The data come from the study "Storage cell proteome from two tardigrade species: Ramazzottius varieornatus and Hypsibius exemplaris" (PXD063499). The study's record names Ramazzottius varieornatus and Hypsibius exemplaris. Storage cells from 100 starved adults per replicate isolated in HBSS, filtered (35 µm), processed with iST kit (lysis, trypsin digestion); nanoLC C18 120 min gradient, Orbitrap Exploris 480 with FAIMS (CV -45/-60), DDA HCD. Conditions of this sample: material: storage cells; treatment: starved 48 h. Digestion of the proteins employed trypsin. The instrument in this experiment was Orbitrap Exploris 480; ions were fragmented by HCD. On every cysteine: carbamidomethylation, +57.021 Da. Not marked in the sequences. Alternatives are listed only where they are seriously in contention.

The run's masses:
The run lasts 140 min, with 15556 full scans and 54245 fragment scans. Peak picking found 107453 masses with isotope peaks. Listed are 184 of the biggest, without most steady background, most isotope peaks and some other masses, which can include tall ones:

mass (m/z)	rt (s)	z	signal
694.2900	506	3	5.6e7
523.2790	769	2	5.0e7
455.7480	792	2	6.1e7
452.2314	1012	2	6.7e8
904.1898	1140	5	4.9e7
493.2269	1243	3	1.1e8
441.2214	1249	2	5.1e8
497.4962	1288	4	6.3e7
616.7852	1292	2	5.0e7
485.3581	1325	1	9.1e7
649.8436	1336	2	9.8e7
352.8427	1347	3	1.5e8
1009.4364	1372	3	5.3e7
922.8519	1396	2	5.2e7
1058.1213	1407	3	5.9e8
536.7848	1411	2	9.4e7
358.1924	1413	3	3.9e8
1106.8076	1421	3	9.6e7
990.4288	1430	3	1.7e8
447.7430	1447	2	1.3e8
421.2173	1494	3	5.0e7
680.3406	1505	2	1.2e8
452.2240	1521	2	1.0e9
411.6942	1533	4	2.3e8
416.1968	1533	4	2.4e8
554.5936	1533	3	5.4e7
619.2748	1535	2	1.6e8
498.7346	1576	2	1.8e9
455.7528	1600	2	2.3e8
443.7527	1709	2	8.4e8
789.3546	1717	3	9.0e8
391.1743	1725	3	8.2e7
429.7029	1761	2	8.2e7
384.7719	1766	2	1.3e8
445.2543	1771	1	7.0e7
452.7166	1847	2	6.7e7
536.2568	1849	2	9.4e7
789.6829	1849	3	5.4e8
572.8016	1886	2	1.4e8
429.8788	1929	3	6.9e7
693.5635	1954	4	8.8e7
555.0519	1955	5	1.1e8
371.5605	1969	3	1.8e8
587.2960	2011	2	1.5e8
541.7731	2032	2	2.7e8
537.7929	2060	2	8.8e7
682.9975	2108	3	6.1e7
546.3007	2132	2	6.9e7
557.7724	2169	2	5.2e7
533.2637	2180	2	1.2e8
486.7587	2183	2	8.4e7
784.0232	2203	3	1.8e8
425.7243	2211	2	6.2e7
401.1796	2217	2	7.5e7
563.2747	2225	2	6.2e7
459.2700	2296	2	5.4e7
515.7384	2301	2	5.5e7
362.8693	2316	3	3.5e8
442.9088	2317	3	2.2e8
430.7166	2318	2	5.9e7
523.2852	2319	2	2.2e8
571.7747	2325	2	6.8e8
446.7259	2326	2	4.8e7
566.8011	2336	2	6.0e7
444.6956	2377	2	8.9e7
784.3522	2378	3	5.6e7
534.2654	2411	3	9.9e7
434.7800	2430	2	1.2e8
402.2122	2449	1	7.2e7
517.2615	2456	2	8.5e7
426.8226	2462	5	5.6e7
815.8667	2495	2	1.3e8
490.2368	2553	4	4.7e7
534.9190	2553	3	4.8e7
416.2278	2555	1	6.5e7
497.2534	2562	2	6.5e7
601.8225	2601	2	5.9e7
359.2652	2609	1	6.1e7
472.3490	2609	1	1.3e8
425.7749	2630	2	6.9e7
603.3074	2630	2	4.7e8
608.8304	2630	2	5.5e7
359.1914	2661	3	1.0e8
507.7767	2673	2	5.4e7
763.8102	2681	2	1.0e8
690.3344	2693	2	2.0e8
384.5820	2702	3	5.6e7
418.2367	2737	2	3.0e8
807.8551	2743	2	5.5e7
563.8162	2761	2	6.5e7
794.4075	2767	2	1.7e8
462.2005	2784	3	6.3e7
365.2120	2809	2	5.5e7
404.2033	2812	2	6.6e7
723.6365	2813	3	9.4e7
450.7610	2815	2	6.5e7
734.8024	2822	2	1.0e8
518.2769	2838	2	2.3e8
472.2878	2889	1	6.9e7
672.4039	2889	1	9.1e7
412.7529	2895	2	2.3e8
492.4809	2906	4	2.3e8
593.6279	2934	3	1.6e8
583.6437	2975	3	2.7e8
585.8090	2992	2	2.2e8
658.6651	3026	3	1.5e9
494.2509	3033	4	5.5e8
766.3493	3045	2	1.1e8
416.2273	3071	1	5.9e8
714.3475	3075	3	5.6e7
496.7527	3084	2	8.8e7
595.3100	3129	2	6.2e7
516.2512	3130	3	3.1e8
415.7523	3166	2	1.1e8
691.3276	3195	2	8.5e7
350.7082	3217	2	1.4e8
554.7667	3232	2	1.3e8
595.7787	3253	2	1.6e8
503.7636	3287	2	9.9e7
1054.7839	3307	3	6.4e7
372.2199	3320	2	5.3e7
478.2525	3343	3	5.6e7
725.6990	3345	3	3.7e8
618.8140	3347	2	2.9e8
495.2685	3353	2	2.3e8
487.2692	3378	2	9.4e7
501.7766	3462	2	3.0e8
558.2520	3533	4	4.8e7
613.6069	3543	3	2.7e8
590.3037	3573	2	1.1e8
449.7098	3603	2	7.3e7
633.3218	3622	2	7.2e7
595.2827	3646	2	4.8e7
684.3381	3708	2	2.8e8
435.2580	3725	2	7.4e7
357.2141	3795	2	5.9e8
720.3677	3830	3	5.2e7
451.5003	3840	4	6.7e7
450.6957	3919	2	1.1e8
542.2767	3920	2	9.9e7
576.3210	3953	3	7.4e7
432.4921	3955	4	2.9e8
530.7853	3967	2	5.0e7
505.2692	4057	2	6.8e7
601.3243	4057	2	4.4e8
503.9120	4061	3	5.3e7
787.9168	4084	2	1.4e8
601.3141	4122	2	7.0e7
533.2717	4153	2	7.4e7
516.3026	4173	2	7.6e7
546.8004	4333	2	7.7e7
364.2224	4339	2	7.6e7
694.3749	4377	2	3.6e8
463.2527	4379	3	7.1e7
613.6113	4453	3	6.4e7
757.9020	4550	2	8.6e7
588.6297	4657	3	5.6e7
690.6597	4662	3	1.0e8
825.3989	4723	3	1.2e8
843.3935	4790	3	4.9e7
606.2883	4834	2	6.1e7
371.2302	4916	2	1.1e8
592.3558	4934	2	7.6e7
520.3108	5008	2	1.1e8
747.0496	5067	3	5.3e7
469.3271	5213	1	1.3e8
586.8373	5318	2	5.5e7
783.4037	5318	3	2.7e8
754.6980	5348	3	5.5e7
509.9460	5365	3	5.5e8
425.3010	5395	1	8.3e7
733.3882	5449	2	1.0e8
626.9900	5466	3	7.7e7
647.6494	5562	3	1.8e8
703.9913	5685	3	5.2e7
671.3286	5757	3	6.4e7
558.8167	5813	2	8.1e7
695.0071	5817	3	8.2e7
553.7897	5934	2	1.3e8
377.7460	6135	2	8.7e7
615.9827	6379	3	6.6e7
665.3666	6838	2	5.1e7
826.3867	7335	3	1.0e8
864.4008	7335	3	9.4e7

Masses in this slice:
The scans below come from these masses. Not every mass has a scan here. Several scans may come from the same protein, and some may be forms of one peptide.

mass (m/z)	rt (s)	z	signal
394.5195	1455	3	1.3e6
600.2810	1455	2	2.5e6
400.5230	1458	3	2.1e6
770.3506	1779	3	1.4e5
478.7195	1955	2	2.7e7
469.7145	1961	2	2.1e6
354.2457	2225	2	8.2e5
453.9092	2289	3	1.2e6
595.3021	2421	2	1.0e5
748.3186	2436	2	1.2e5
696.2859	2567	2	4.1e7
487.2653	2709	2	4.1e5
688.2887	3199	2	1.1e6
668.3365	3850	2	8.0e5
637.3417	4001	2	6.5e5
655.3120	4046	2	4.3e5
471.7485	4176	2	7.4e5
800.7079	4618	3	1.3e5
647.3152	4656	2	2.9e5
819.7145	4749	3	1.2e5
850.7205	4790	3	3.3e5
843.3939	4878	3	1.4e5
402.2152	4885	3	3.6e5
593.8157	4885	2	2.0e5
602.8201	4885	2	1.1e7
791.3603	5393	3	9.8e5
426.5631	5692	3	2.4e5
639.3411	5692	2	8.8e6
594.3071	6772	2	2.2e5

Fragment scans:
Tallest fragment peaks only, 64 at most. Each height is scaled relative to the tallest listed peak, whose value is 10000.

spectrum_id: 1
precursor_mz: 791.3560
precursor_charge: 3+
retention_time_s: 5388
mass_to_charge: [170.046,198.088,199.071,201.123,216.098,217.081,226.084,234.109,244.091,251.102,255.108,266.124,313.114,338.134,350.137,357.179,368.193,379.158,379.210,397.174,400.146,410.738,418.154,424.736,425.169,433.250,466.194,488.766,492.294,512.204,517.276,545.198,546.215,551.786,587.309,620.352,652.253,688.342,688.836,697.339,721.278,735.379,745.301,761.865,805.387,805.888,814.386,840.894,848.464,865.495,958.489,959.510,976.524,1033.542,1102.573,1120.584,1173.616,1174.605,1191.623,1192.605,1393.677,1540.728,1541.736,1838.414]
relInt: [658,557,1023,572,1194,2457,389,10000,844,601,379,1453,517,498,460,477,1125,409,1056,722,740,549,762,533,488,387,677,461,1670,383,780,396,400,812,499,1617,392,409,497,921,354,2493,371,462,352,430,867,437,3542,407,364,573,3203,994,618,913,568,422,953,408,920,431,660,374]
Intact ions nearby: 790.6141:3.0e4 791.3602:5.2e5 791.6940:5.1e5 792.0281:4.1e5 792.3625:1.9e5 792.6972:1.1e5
Putative peptide: AGHLLQDLQGSASDFSSSSSYSQ
Chance of being right: 99%
Source protein: Uncharacterized protein (RvY_12593-1, A0A1D1VM12)
Fragment annotation: 216.10 = y2-H2O | 217.08 = y2-NH3 | 234.11 = y2 | 244.09 = internal-QD | 251.10 = internal-SY | 266.12 = b3 | 338.13 = internal-SSY | 350.14 = internal-SDF | 357.18 = internal-LQD | 368.19 = b7++ | 379.16 = y3-H2O | 379.21 = b4 | 397.17 = y3 | 424.74 = b8++ | 425.17 = internal-SSSY | 466.19 = y4-H2O | 488.77 = b9++ | 492.29 = b5 | 517.28 = b10++ | 551.79 = b11-H2O++ | 587.31 = b12-H2O++ | 620.35 = b6 | 688.34 = b14-H2O++ | 697.34 = b14++ | 735.38 = b7 | 745.30 = y7 | 761.87 = b15-H2O++ | 805.39 = b16-H2O++ | 805.89 = b16-H2O++ 13C | 814.39 = b16++ | 848.46 = b8 | 976.52 = b9 | 1033.54 = b10 | 1102.57 = b11-H2O | 1120.58 = b11 | 1173.62 = b12-H2O | 1191.62 = b12 | 1393.68 = b14 | 1540.73 = b15 | 1541.74 = b15 13C

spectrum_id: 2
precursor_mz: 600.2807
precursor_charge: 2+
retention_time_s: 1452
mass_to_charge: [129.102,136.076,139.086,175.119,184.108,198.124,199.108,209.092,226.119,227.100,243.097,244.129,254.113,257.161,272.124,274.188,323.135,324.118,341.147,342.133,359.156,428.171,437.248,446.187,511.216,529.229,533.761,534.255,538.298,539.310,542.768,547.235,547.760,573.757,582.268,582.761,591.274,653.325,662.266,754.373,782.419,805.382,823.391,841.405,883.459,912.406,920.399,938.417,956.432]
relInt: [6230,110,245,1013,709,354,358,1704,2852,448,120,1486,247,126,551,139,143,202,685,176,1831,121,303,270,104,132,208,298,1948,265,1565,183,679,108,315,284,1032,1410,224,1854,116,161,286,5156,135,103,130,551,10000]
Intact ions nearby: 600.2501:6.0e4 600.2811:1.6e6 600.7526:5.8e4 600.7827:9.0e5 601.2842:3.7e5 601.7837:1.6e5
Putative peptide: DKDSTDTYVR
Chance of being right: 99%
Source protein: Uncharacterized protein (RvY_12593-1, A0A1D1VM12)
Fragment annotation: 136.08 = imm Y | 175.12 = y1 | 226.12 = b2-H2O | 227.10 = b2-NH3 | 244.13 = b2 | 257.16 = y2-NH3 | 274.19 = y2 | 341.15 = b3-H2O | 342.13 = b3-NH3 | 359.16 = b3 | 437.25 = y3 | 446.19 = b4 | 529.23 = b5-H2O | 533.76 = y9-H2O++ | 534.26 = y9-NH3++ | 538.30 = y4 | 542.77 = y9++ | 547.24 = b5 | 591.27 = precursor-H2O++ | 653.33 = y5 | 662.27 = b6 | 754.37 = y6 | 823.39 = y7-H2O | 841.41 = y7 | 938.42 = y8-H2O | 956.43 = y8

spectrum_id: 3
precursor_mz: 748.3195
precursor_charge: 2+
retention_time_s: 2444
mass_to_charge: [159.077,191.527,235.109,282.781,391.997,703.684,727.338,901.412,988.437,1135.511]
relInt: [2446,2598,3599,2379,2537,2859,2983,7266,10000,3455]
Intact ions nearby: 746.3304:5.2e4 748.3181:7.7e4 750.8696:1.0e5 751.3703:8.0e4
Putative peptide: SASDFSSSSSYSQR
Chance of being right: 90%
Source protein: Uncharacterized protein (RvY_12593-1, A0A1D1VM12)
Fragment annotation: 159.08 = b2 | 235.11 = internal-FS | 727.34 = y6 | 901.41 = y8 | 988.44 = y9 | 1135.51 = y10

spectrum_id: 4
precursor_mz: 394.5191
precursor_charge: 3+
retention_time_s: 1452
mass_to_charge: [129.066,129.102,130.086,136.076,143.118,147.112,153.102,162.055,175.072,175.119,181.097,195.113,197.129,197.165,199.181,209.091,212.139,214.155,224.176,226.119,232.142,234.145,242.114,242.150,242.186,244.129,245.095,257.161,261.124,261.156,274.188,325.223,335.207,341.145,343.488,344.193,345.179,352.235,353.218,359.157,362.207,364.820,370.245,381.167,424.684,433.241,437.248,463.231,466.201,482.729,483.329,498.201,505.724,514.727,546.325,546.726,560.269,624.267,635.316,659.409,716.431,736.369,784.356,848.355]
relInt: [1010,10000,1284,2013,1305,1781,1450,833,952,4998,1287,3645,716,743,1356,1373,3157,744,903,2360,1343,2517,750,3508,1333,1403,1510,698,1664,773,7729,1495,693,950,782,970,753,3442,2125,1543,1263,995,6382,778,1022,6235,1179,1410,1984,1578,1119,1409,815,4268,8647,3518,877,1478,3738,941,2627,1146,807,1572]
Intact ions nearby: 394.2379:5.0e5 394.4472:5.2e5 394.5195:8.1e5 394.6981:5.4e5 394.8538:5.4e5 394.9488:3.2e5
Compared with scan 2, this peptide measures about 18.01 Da lighter. Recurring here: scan 2's b2, b3, y1, y2 and y3. Moved by the same mass: scan 2's y5 to 635.32, y6 to 736.37.
Putative peptide: DKDSTDT(-h2o)YVR
Chance of being right: 55%
Alternative assignments: DKDSTD(-h2o)TYVR (prob. 25%); DKDST(-h2o)DTYVR (prob. 10%); anything else (prob. 10%)
The fragments leave the site open.
Source protein: Uncharacterized protein (RvY_12593-1, A0A1D1VM12)
Fragment annotation under the best match: 136.08 = imm Y | 175.12 = y1 | 226.12 = b2-H2O | 244.13 = b2 | 257.16 = y2-NH3 | 274.19 = y2 | 341.15 = b3-H2O | 359.16 = b3 | 437.25 = y3 | 635.32 = y5 | 736.37 = y6

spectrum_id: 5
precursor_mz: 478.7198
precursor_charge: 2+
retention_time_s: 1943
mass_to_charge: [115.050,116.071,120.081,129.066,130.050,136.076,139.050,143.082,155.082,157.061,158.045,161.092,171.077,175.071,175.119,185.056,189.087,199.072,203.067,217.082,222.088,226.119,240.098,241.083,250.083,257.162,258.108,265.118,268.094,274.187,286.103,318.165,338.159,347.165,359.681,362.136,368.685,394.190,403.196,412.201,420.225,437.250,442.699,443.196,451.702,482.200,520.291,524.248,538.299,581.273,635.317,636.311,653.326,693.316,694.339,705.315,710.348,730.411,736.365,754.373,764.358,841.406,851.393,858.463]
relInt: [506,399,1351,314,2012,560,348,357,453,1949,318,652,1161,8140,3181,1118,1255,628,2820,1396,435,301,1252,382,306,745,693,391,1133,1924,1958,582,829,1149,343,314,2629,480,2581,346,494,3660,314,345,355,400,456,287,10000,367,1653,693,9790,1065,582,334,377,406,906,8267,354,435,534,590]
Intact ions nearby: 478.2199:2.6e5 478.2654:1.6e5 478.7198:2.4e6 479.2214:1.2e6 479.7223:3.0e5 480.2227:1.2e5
Relative to scan 2, the neutral mass is about 243.12 Da lighter. Recurring here: scan 2's y1, y2, y3, y4, y5, y6 and y7. Shifted by that mass: that scan's b4 to 203.07 (b2 here).
Putative peptide: DSTDTYVR
Chance of being right: 99%
Source protein: Uncharacterized protein (RvY_12593-1, A0A1D1VM12)
Fragment annotation: 136.08 = imm Y | 161.09 = internal-ST-CO | 171.08 = internal-ST-H2O | 175.07 = a2 | 175.12 = y1 | 185.06 = b2-H2O | 189.09 = internal-ST | 199.07 = internal-TD-H2O | 203.07 = b2 | 217.08 = internal-TD | 257.16 = y2-NH3 | 265.12 = internal-TY | 274.19 = y2 | 286.10 = b3-H2O | 368.69 = y6-H2O++ | 412.20 = y7-H2O++ | 420.23 = y3-NH3 | 437.25 = y3 | 520.29 = y4-H2O | 538.30 = y4 | 635.32 = y5-H2O | 653.33 = y5 | 736.37 = y6-H2O | 754.37 = y6 | 841.41 = y7

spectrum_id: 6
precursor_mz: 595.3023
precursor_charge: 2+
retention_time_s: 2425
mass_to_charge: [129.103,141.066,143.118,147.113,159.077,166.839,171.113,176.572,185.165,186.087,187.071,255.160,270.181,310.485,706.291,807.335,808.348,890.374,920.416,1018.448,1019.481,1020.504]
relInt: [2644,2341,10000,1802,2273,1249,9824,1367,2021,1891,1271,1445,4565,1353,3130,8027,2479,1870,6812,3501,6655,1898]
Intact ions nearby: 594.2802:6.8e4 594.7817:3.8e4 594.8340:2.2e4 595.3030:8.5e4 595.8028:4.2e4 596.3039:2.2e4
Putative peptide: AVVLTGEDEEK
Chance of being right: 95%
Source protein: Polypeptide N-acetylgalactosaminyltransferase (RvY_06248-1, A0A1D1V7K1)
Fragment annotation: 129.10 = y1-H2O | 141.07 = internal-TG-H2O | 143.12 = a2 | 147.11 = y1 | 159.08 = internal-TG | 171.11 = b2 | 187.07 = internal-GE | 270.18 = b3 | 706.29 = y6 | 807.34 = y7 | 920.42 = y8 | 1019.48 = y9

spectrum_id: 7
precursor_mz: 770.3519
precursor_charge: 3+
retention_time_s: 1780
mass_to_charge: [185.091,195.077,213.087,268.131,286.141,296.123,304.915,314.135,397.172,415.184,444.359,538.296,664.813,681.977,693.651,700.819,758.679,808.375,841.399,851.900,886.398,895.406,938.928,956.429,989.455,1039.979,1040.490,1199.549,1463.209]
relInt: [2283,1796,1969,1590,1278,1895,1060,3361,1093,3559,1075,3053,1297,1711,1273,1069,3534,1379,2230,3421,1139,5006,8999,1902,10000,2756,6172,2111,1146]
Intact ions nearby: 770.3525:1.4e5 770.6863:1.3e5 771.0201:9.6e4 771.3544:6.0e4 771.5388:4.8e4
Relative to scan 2, the neutral mass is about 1109.49 Da heavier. Shared peaks include scan 2's y4, y7 and y8.
Putative peptide: (ac)-STTTSSSSSNKDKDSTDTYVR
Chance of being right: 99%
Source protein: Uncharacterized protein (RvY_12593-1, A0A1D1VM12)
Fragment annotation: 213.09 = b2-H2O | 314.14 = b3-H2O | 415.18 = b4-H2O | 538.30 = y4 | 693.65 = y19+++ | 808.38 = y14++ | 841.40 = y7 | 851.90 = y15++ | 886.40 = y16-H2O++ | 895.41 = y16++ | 938.93 = y17++ | 956.43 = y8 | 989.46 = y18++ | 1039.98 = y19++ | 1199.55 = y10

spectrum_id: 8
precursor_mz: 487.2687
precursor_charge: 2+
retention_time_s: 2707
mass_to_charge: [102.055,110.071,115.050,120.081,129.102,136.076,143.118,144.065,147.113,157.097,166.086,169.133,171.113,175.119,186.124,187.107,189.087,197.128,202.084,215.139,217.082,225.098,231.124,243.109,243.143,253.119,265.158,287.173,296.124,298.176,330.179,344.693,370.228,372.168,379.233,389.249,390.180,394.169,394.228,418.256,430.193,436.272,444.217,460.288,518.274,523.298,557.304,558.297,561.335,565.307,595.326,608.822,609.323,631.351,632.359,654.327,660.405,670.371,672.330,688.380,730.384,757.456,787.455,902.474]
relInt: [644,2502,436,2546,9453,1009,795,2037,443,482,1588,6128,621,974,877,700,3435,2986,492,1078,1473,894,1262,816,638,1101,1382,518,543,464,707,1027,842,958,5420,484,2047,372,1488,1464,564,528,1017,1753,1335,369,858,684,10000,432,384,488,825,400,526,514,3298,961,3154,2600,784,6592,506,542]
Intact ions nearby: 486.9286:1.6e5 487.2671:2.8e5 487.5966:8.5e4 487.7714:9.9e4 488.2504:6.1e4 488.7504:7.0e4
Putative peptide: not identified

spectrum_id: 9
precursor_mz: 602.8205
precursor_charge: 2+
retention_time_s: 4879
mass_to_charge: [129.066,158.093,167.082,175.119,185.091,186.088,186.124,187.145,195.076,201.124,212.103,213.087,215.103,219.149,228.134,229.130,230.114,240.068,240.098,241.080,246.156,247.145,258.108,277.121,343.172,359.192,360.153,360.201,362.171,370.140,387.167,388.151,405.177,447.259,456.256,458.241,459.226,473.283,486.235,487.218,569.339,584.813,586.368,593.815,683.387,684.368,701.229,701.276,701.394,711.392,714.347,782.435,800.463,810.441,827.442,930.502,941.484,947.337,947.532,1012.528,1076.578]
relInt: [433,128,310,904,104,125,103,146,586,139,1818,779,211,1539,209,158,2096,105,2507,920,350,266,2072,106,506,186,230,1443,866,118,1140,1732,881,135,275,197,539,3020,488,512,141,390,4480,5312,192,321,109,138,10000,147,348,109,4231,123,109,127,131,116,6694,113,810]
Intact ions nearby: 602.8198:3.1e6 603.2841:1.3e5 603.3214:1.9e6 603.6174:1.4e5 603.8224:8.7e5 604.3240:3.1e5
Putative peptide: QEFVDIINAR
Chance of being right: 99%
Source protein: Triosephosphate isomerase (RvY_15542-1, A0A1D1VWH4)
Fragment annotation: 158.09 = y1-NH3 | 175.12 = y1 | 186.09 = internal-NA | 215.10 = internal-VD | 219.15 = internal-FV-CO | 228.13 = internal-IN | 229.13 = y2-NH3 | 230.11 = a2 | 240.10 = b2-H2O | 241.08 = b2-NH3 | 246.16 = y2 | 247.15 = internal-FV | 258.11 = b2 | 277.12 = internal-EF | 343.17 = y3-NH3 | 360.20 = y3 | 362.17 = internal-FVD | 387.17 = b3-H2O | 388.15 = b3-NH3 | 405.18 = b3 | 456.26 = y4-NH3 | 473.28 = y4 | 486.24 = b4-H2O | 487.22 = b4-NH3 | 569.34 = y5-NH3 | 586.37 = y5 | 593.82 = precursor-H2O++ | 683.39 = y6-H2O | 684.37 = y6-NH3 | 701.39 = y6 | 714.35 = b6-H2O | 800.46 = y7 | 930.50 = y8-NH3 | 947.53 = y8 | 1076.58 = y9

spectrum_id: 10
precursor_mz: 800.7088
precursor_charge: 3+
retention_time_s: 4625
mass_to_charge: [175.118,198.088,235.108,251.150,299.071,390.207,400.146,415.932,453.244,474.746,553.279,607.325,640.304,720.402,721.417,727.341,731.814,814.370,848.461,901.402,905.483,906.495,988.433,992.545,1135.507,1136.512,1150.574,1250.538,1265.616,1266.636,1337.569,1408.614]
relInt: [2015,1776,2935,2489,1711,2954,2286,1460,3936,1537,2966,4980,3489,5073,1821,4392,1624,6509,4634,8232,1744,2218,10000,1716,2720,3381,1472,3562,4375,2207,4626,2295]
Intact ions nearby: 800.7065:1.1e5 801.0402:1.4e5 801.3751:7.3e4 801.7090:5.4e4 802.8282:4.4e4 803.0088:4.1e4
Relative to scan 3, this peptide measures about 904.48 Da heavier. Recurring here: that scan's y6, y8, y9 and y10.
Putative peptide: HLLQDLQGSASDFSSSSSYSQR
Chance of being right: 99%
Source protein: Uncharacterized protein (RvY_12593-1, A0A1D1VM12)
Fragment annotation: 175.12 = y1 | 235.11 = internal-FS | 251.15 = b2 | 390.21 = y3 | 453.24 = b8++ | 553.28 = y4 | 607.33 = b5 | 640.30 = y5 | 720.40 = b6 | 727.34 = y6 | 814.37 = y7 | 848.46 = b7 | 901.40 = y8 | 905.48 = b8 | 988.43 = y9 | 1135.51 = y10 | 1136.51 = y10 13C | 1150.57 = b11 | 1250.54 = y11 | 1265.62 = b12 | 1337.57 = y12 | 1408.61 = y13

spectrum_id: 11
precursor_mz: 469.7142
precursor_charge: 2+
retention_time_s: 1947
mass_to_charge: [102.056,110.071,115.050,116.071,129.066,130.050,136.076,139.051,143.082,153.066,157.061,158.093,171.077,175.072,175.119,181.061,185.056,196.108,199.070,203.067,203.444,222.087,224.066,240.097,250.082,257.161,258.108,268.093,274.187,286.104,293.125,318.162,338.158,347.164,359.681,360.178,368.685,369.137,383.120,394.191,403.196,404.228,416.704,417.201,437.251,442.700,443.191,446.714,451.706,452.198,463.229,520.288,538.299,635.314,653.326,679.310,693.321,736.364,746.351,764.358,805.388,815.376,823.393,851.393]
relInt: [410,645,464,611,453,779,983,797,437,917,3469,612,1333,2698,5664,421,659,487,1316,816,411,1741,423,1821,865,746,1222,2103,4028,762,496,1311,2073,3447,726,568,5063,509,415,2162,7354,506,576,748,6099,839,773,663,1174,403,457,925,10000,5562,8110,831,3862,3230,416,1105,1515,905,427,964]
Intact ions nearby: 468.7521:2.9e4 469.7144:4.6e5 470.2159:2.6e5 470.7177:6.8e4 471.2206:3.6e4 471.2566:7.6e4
Relative to scan 5, the neutral mass is about 18.01 Da lighter. The peaks in common include that scan's b2, y1, y2, y3, y4 and y5. Shifted by that mass: that scan's y6 to 736.36, y7 to 823.39.
Putative peptide: DST(-h2o)DTYVR
Chance of being right: 85%
Alternative assignments: anything else (prob. 15%)
Source protein: Uncharacterized protein (RvY_12593-1, A0A1D1VM12)
Fragment annotation: 136.08 = imm Y | 143.08 = internal-ST(-h2o)-CO | 153.07 = internal-ST(-h2o)-H2O | 158.09 = y1-NH3 | 171.08 = internal-ST(-h2o) | 175.07 = a2 | 175.12 = y1 | 181.06 = internal-T(-h2o)D-H2O | 185.06 = b2-H2O | 199.07 = internal-T(-h2o)D | 203.07 = b2 | 257.16 = y2-NH3 | 258.11 = a3 | 268.09 = b3-H2O | 274.19 = y2 | 286.10 = b3 | 318.16 = y5-H2O++ | 359.68 = y6-H2O++ | 368.69 = y6++ | 383.12 = b4-H2O | 403.20 = y7-H2O++ | 437.25 = y3 | 520.29 = y4-H2O | 538.30 = y4 | 635.31 = y5-H2O | 653.33 = y5 | 736.36 = y6 | 805.39 = y7-H2O | 823.39 = y7

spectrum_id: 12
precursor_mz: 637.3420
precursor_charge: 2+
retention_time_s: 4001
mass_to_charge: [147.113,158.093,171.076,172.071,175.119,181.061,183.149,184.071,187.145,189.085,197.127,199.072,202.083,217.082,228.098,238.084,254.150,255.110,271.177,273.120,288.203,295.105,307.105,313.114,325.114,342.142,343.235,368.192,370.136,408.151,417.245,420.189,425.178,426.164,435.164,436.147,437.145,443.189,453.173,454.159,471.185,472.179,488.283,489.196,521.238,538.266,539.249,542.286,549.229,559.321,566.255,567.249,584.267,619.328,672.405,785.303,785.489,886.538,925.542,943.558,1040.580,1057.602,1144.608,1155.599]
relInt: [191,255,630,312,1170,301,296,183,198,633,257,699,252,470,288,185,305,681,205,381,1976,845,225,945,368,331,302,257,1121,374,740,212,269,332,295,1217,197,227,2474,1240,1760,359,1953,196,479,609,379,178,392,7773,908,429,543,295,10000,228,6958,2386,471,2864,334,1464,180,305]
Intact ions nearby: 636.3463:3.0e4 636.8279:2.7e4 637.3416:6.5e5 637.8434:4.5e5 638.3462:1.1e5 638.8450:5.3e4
Putative peptide: ESNGTIIAAELR
Chance of being right: 99%
Source protein: EF-hand domain-containing protein (RvY_17053-1, A0A1D1W0R5)
Fragment annotation: 158.09 = y1-NH3 | 172.07 = internal-NG | 175.12 = y1 | 184.07 = internal-SN-H2O | 189.09 = a2 | 199.07 = b2-H2O | 202.08 = internal-SN | 217.08 = b2 | 255.11 = internal-NGT-H2O | 271.18 = y2-NH3 | 273.12 = internal-NGT | 288.20 = y2 | 313.11 = b3-H2O | 370.14 = b4-H2O | 417.25 = y3 | 471.19 = b5-H2O | 488.28 = y4 | 489.20 = b5 | 559.32 = y5 | 584.27 = b6-H2O | 672.41 = y6 | 785.49 = y7 | 886.54 = y8 | 925.54 = y9-H2O | 943.56 = y9 | 1040.58 = y10-NH3 | 1057.60 = y10

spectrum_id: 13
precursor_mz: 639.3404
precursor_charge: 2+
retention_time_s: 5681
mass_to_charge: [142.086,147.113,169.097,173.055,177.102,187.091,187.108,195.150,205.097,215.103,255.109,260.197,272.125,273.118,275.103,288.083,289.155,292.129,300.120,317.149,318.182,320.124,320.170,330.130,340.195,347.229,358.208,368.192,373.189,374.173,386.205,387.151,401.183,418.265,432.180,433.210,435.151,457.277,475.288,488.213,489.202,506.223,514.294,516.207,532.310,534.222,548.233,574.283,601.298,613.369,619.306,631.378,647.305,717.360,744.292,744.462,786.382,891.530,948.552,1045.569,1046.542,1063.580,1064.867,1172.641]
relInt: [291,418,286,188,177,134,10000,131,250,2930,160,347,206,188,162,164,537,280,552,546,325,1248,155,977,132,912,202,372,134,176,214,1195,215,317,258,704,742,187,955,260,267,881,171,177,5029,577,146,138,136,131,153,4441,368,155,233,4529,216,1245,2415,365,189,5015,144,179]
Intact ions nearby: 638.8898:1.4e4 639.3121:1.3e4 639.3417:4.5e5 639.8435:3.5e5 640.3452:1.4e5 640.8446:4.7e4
Putative peptide: DVDGFLVGGASLK
Chance of being right: 99%
Source protein: Triosephosphate isomerase (RvY_15542-1, A0A1D1VWH4)
Fragment annotation: 147.11 = y1 | 173.06 = internal-DG | 177.10 = internal-GF-CO | 187.11 = a2 | 205.10 = internal-GF | 215.10 = b2 | 260.20 = y2 | 272.13 = internal-VDG | 273.12 = internal-GGAS | 318.18 = internal-GFL | 320.12 = internal-DGF | 330.13 = b3 | 347.23 = y3 | 387.15 = b4 | 418.27 = y4 | 433.21 = internal-DGFL | 457.28 = y5-H2O | 475.29 = y5 | 506.22 = a5 | 514.29 = y6-H2O | 516.21 = b5-H2O | 532.31 = y6 | 534.22 = b5 | 613.37 = y7-H2O | 619.31 = a6 | 631.38 = y7 | 647.31 = b6 | 744.46 = y8 | 891.53 = y9 | 948.55 = y10 | 1045.57 = y11-H2O | 1063.58 = y11

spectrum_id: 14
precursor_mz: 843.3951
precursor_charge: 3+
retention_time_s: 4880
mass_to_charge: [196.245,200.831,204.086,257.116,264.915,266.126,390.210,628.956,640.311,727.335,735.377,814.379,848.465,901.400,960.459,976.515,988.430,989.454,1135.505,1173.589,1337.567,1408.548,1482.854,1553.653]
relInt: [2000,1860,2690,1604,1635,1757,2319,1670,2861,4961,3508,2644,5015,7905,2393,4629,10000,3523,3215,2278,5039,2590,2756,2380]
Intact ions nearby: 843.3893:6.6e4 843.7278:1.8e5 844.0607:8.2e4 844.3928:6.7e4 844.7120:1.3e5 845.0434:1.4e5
Against scan 10, the neutral mass is about 128.06 Da heavier. Shared peaks include that scan's y3, y5, y6, y7, y8, y9, y10 and y12. Moved by the same mass: scan 10's b5 to 735.38 (b7 here), b6 to 848.47 (b8 here), b7 to 976.52 (b9 here).
Putative peptide: AGHLLQDLQGSASDFSSSSSYSQR
Chance of being right: 99%
Source protein: Uncharacterized protein (RvY_12593-1, A0A1D1VM12)
Fragment annotation: 266.13 = b3 | 390.21 = y3 | 640.31 = y5 | 727.34 = y6 | 735.38 = b7 | 814.38 = y7 | 848.47 = b8 | 901.40 = y8 | 976.52 = b9 | 988.43 = y9 | 1135.51 = y10 | 1173.59 = b12-H2O | 1337.57 = y12

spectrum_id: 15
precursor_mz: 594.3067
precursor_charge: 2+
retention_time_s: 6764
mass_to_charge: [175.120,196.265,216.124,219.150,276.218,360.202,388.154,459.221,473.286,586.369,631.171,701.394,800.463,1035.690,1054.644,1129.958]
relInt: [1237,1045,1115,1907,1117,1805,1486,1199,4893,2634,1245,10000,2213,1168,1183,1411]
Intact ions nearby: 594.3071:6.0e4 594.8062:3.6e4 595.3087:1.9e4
Against scan 9, this peptide measures about 17.03 Da lighter. The peaks in common include that scan's y1, y3, y4, y5, y6 and y7. Shifted by that mass: scan 9's b3 to 388.15.
Putative peptide: (pyro)-QEFVDIINAR
Chance of being right: 99%
Source protein: Triosephosphate isomerase (RvY_15542-1, A0A1D1VWH4)
Fragment annotation: 175.12 = y1 | 360.20 = y3 | 388.15 = b3 | 473.29 = y4 | 586.37 = y5 | 701.39 = y6 | 800.46 = y7

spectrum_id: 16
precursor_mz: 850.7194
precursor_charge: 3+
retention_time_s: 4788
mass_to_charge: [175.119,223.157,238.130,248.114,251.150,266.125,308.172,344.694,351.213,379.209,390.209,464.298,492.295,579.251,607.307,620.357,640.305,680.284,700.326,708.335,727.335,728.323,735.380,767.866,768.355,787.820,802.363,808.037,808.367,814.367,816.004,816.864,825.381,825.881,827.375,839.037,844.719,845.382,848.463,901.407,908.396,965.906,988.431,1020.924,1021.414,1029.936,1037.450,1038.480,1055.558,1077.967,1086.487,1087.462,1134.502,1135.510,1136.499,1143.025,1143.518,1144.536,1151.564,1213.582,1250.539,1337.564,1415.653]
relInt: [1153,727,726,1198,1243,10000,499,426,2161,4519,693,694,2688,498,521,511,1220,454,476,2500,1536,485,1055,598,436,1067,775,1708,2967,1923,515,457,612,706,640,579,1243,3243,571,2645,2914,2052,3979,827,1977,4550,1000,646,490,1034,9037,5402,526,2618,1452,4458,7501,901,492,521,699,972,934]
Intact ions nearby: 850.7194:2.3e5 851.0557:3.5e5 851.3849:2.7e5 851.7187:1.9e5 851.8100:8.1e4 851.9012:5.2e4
Putative peptide: no reliable match

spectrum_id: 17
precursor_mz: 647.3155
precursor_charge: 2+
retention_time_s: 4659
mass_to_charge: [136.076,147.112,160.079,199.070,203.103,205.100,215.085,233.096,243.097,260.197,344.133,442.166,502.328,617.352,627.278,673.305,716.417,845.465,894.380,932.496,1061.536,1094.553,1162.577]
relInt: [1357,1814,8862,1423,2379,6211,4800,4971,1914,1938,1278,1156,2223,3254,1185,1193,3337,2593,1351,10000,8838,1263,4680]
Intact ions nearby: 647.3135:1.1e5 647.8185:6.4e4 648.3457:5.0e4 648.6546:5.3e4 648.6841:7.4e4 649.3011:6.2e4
Putative peptide: MTESEVDEILK
Chance of being right: 99%
Source protein: EF-hand domain-containing protein (RvY_17053-1, A0A1D1W0R5)
Fragment annotation: 147.11 = y1 | 205.10 = a2 | 215.09 = b2-H2O | 233.10 = b2 | 260.20 = y2 | 344.13 = b3-H2O | 502.33 = y4 | 617.35 = y5 | 716.42 = y6 | 845.47 = y7 | 932.50 = y8 | 1061.54 = y9 | 1162.58 = y10

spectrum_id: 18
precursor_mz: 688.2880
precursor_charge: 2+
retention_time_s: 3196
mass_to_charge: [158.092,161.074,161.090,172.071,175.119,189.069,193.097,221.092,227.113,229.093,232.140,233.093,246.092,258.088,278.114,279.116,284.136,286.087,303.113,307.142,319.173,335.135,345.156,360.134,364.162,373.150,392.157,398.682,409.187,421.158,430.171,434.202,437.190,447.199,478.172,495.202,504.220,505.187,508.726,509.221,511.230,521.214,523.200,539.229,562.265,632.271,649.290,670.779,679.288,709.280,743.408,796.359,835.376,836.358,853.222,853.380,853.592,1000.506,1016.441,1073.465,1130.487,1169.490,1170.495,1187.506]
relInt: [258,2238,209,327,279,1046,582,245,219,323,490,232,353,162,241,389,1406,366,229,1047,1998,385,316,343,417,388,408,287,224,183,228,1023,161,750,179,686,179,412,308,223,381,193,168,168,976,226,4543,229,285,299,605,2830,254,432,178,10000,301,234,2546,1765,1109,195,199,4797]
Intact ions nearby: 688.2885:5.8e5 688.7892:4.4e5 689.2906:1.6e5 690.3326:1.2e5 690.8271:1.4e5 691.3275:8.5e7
Putative peptide: GMGGGYGFSQDSGR
Chance of being right: 99%
Source protein: Uncharacterized protein (RvY_12593-1, A0A1D1VM12)
Fragment annotation: 158.09 = y1-NH3 | 161.07 = a2 | 172.07 = internal-GGG | 175.12 = y1 | 189.07 = b2 | 193.10 = internal-GY-CO | 221.09 = internal-GY | 232.14 = y2 | 246.09 = b3 | 278.11 = internal-GGY | 303.11 = b4 | 319.17 = y3 | 335.14 = internal-GGGY | 360.13 = b5 | 398.68 = y7++ | 434.20 = y4 | 495.20 = a6 | 505.19 = b6-H2O | 508.73 = y9++ | 523.20 = b6 | 649.29 = y6 | 679.29 = precursor-H2O++ | 709.28 = b8-H2O | 796.36 = y7 | 835.38 = y8-H2O | 836.36 = y8-NH3 | 853.38 = y8 | 1016.44 = y9 | 1073.47 = y10 | 1130.49 = y11 | 1169.49 = y12-H2O | 1170.50 = y12-H2O 13C | 1187.51 = y12

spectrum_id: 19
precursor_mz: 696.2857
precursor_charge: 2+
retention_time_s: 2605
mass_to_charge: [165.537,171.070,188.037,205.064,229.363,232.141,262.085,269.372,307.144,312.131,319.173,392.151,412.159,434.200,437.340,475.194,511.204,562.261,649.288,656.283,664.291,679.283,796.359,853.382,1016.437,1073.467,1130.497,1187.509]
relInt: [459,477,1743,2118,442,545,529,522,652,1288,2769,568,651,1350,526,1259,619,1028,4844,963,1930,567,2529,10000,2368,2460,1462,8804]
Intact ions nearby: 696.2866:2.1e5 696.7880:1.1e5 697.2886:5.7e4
Relative to scan 18, the neutral mass is about 16.00 Da heavier. Shared peaks include scan 18's y4, y6, y7, y8, y9, y10, y11 and y12. Shifted by that mass: scan 18's b2 to 205.06, b3 to 262.09.
Putative peptide: GM(ox)GGGYGFSQDSGR
Chance of being right: 99%
Source protein: Uncharacterized protein (RvY_12593-1, A0A1D1VM12)
Fragment annotation: 205.06 = b2 | 232.14 = y2 | 262.09 = b3 | 312.13 = b5-CH4SO | 319.17 = y3 | 434.20 = y4 | 475.19 = b6-CH4SO | 562.26 = y5 | 649.29 = y6 | 664.29 = precursor-CH4SO++ | 679.28 = b8-CH4SO | 796.36 = y7 | 853.38 = y8 | 1016.44 = y9 | 1073.47 = y10 | 1130.50 = y11 | 1187.51 = y12

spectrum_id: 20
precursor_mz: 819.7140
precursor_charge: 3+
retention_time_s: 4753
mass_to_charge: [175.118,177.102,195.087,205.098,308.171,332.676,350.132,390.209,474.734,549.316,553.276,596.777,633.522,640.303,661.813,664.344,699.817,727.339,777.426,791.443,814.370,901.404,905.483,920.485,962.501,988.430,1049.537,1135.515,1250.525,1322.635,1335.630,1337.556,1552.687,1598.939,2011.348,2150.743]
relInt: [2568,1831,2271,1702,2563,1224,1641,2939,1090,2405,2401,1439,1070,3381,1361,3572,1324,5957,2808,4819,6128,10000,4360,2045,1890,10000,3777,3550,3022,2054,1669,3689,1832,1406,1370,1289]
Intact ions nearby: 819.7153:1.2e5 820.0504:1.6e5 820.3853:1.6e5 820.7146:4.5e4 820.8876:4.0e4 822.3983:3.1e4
Compared with scan 10, this peptide measures about 57.02 Da heavier. Shared peaks include scan 10's y5, y6, y7, y8, y9, y10, y11 and y12. Moved by the same mass: scan 10's b2 to 308.17 (b3 here), b5 to 664.34 (b6 here), b6 to 777.43 (b7 here), b7 to 905.48 (b8 here), b8 to 962.50 (b9 here).
Putative peptide: GHLLQDLQGSASDFSSSSSYSQR
Chance of being right: 99%
Source protein: Uncharacterized protein (RvY_12593-1, A0A1D1VM12)
Fragment annotation: 175.12 = y1 | 195.09 = b2 | 308.17 = b3 | 332.68 = b6++ | 350.13 = internal-SDF | 390.21 = y3 | 549.32 = b5 | 553.28 = y4 | 640.30 = y5 | 661.81 = b13++ | 664.34 = b6 | 727.34 = y6 | 777.43 = b7 | 814.37 = y7 | 901.40 = y8 | 905.48 = b8 | 962.50 = b9 | 988.43 = y9 | 1049.54 = b10 | 1135.52 = y10 | 1250.53 = y11 | 1322.64 = b13 | 1337.56 = y12

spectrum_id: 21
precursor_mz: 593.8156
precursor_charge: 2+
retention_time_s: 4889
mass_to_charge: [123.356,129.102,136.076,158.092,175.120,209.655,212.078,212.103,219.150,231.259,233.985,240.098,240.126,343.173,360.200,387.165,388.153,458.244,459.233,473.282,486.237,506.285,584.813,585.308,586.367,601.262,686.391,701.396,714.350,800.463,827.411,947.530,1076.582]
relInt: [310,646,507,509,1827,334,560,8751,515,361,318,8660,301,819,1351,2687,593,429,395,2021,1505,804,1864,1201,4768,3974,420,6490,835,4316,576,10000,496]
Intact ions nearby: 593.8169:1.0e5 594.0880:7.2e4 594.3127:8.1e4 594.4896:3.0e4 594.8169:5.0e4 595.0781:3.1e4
Compared with scan 9, this peptide measures about 18.01 Da lighter. Shared peaks include scan 9's y1, y3, y4, y5, y6, y7 and y8. Moved by the same mass: that scan's b2 to 240.10, b3 to 387.17.
Putative peptide: QE(-h2o)FVDIINAR
Chance of being right: 80%
Alternative assignments: anything else (prob. 20%)
Source protein: Triosephosphate isomerase (RvY_15542-1, A0A1D1VWH4), if the peptide is right
Fragment annotation: 158.09 = y1-NH3 | 175.12 = y1 | 212.10 = a2 | 240.10 = b2 | 343.17 = y3-NH3 | 360.20 = y3 | 387.17 = b3 | 458.24 = a4 | 473.28 = y4 | 486.24 = b4 | 584.81 = precursor-H2O++ | 585.31 = precursor-NH3++ | 586.37 = y5 | 601.26 = b5 | 701.40 = y6 | 714.35 = b6 | 800.46 = y7 | 947.53 = y8

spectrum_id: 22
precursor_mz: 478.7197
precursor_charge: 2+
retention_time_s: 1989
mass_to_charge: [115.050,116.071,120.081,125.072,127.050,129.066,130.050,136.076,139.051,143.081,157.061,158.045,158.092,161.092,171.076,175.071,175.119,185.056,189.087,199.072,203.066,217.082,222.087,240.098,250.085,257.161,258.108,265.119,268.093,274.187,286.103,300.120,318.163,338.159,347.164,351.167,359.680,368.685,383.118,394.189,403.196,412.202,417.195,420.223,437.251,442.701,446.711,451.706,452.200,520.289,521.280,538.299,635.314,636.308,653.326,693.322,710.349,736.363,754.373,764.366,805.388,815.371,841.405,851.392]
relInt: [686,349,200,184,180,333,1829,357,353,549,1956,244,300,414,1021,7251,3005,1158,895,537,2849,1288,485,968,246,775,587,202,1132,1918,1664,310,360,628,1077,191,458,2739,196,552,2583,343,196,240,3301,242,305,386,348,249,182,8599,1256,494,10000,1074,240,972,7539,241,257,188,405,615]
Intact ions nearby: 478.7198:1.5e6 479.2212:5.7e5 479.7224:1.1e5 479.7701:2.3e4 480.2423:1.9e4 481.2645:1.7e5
Same precursor as scan 5. Recurring here: that scan's b2, y1, y2, y3, y4, y5, y6 and y7.
Putative peptide: DSTDTYVR
Chance of being right: 99%
Source protein: Uncharacterized protein (RvY_12593-1, A0A1D1VM12)
Fragment annotation: 136.08 = imm Y | 158.09 = y1-NH3 | 161.09 = internal-ST-CO | 171.08 = internal-ST-H2O | 175.07 = a2 | 175.12 = y1 | 185.06 = b2-H2O | 189.09 = internal-ST | 199.07 = internal-TD-H2O | 203.07 = b2 | 217.08 = internal-TD | 257.16 = y2-NH3 | 265.12 = internal-TY | 274.19 = y2 | 286.10 = b3-H2O | 318.16 = y5-H2O++ | 368.69 = y6-H2O++ | 412.20 = y7-H2O++ | 420.22 = y3-NH3 | 437.25 = y3 | 520.29 = y4-H2O | 538.30 = y4 | 635.31 = y5-H2O | 653.33 = y5 | 736.36 = y6-H2O | 754.37 = y6 | 841.41 = y7

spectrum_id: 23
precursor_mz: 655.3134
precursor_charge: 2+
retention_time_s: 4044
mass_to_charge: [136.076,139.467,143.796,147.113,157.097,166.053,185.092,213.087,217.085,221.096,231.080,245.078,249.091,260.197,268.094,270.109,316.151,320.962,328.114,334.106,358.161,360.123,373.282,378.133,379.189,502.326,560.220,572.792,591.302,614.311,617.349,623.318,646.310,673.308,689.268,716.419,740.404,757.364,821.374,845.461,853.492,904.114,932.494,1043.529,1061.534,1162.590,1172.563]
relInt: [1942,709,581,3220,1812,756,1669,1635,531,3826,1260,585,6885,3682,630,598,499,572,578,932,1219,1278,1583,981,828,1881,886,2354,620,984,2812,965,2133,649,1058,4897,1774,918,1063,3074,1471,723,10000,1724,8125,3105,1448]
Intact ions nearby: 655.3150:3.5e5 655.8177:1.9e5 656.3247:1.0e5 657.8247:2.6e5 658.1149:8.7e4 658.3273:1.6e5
Relative to scan 17, this peptide measures about 16.00 Da heavier. Shared peaks include scan 17's y2, y4, y5, y6, y7, y8, y9 and y10. Moved by the same mass: that scan's b2 to 249.09.
Putative peptide: M(ox)TESEVDEILK
Chance of being right: 99%
Source protein: EF-hand domain-containing protein (RvY_17053-1, A0A1D1W0R5)
Fragment annotation: 147.11 = y1 | 185.09 = b2-CH4SO | 221.10 = a2 | 231.08 = b2-H2O | 245.08 = internal-DE | 249.09 = b2 | 260.20 = y2 | 316.15 = internal-SEV | 358.16 = internal-DEI | 360.12 = b3-H2O | 373.28 = y3 | 378.13 = b3 | 502.33 = y4 | 572.79 = y10-H2O++ | 617.35 = y5 | 623.32 = precursor-CH4SO++ | 646.31 = precursor-H2O++ | 716.42 = y6 | 845.46 = y7 | 932.49 = y8 | 1043.53 = y9-H2O | 1061.53 = y9 | 1162.59 = y10

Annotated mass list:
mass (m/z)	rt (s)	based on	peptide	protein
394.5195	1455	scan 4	DKDSTDT(-h2o)YVR (site uncertain)	Uncharacterized protein (A0A1D1VM12)
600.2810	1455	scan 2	DKDSTDTYVR	Uncharacterized protein (A0A1D1VM12)
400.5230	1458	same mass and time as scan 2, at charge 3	DKDSTDTYVR	Uncharacterized protein (A0A1D1VM12)
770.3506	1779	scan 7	(ac)-STTTSSSSSNKDKDSTDTYVR	Uncharacterized protein (A0A1D1VM12)
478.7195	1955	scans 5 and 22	DSTDTYVR	Uncharacterized protein (A0A1D1VM12)
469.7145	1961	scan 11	DST(-h2o)DTYVR	Uncharacterized protein (A0A1D1VM12)
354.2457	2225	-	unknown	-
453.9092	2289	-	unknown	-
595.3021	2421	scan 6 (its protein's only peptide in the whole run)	AVVLTGEDEEK	Polypeptide N-acetylgalactosaminyltransferase (A0A1D1V7K1) (rests on one peptide)
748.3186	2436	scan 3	SASDFSSSSSYSQR	Uncharacterized protein (A0A1D1VM12)
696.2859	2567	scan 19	GM(ox)GGGYGFSQDSGR	Uncharacterized protein (A0A1D1VM12)
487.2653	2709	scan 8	unknown	-
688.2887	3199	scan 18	GMGGGYGFSQDSGR	Uncharacterized protein (A0A1D1VM12)
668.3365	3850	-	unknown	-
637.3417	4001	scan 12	ESNGTIIAAELR	EF-hand domain-containing protein (A0A1D1W0R5)
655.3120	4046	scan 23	M(ox)TESEVDEILK	EF-hand domain-containing protein (A0A1D1W0R5)
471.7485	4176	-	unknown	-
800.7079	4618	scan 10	HLLQDLQGSASDFSSSSSYSQR	Uncharacterized protein (A0A1D1VM12)
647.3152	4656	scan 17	MTESEVDEILK	EF-hand domain-containing protein (A0A1D1W0R5)
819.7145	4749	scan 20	GHLLQDLQGSASDFSSSSSYSQR	Uncharacterized protein (A0A1D1VM12)
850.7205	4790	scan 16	unknown	-
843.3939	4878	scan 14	AGHLLQDLQGSASDFSSSSSYSQR	Uncharacterized protein (A0A1D1VM12)
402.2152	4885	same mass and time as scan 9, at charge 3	QEFVDIINAR	Triosephosphate isomerase (A0A1D1VWH4)
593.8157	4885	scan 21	QE(-h2o)FVDIINAR (uncertain)	Triosephosphate isomerase (A0A1D1VWH4), if the peptide is right
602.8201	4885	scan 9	QEFVDIINAR	Triosephosphate isomerase (A0A1D1VWH4)
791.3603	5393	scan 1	AGHLLQDLQGSASDFSSSSSYSQ	Uncharacterized protein (A0A1D1VM12)
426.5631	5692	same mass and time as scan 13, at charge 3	DVDGFLVGGASLK	Triosephosphate isomerase (A0A1D1VWH4)
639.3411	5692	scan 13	DVDGFLVGGASLK	Triosephosphate isomerase (A0A1D1VWH4)
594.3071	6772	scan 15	(pyro)-QEFVDIINAR	Triosephosphate isomerase (A0A1D1VWH4)

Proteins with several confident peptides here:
- Scans 1, 2, 3, 4, 5, 7, 10, 11, 14, 18, 19, 20 and 22: 9 peptides of Uncharacterized protein (RvY_12593-1, A0A1D1VM12). These scans cover residues 2-22, 150-173 and 291-304 of its 344 residues.
- Scans 9, 13 and 15: 2 peptides of Triosephosphate isomerase (RvY_15542-1, A0A1D1VWH4). These scans cover residues 222-244 of its 245 residues. Scan 21 may belong here too.
- Scans 12, 17 and 23: 2 peptides of EF-hand domain-containing protein (RvY_17053-1, A0A1D1W0R5). These scans cover residues 99-110 and 120-130 of its 162 residues.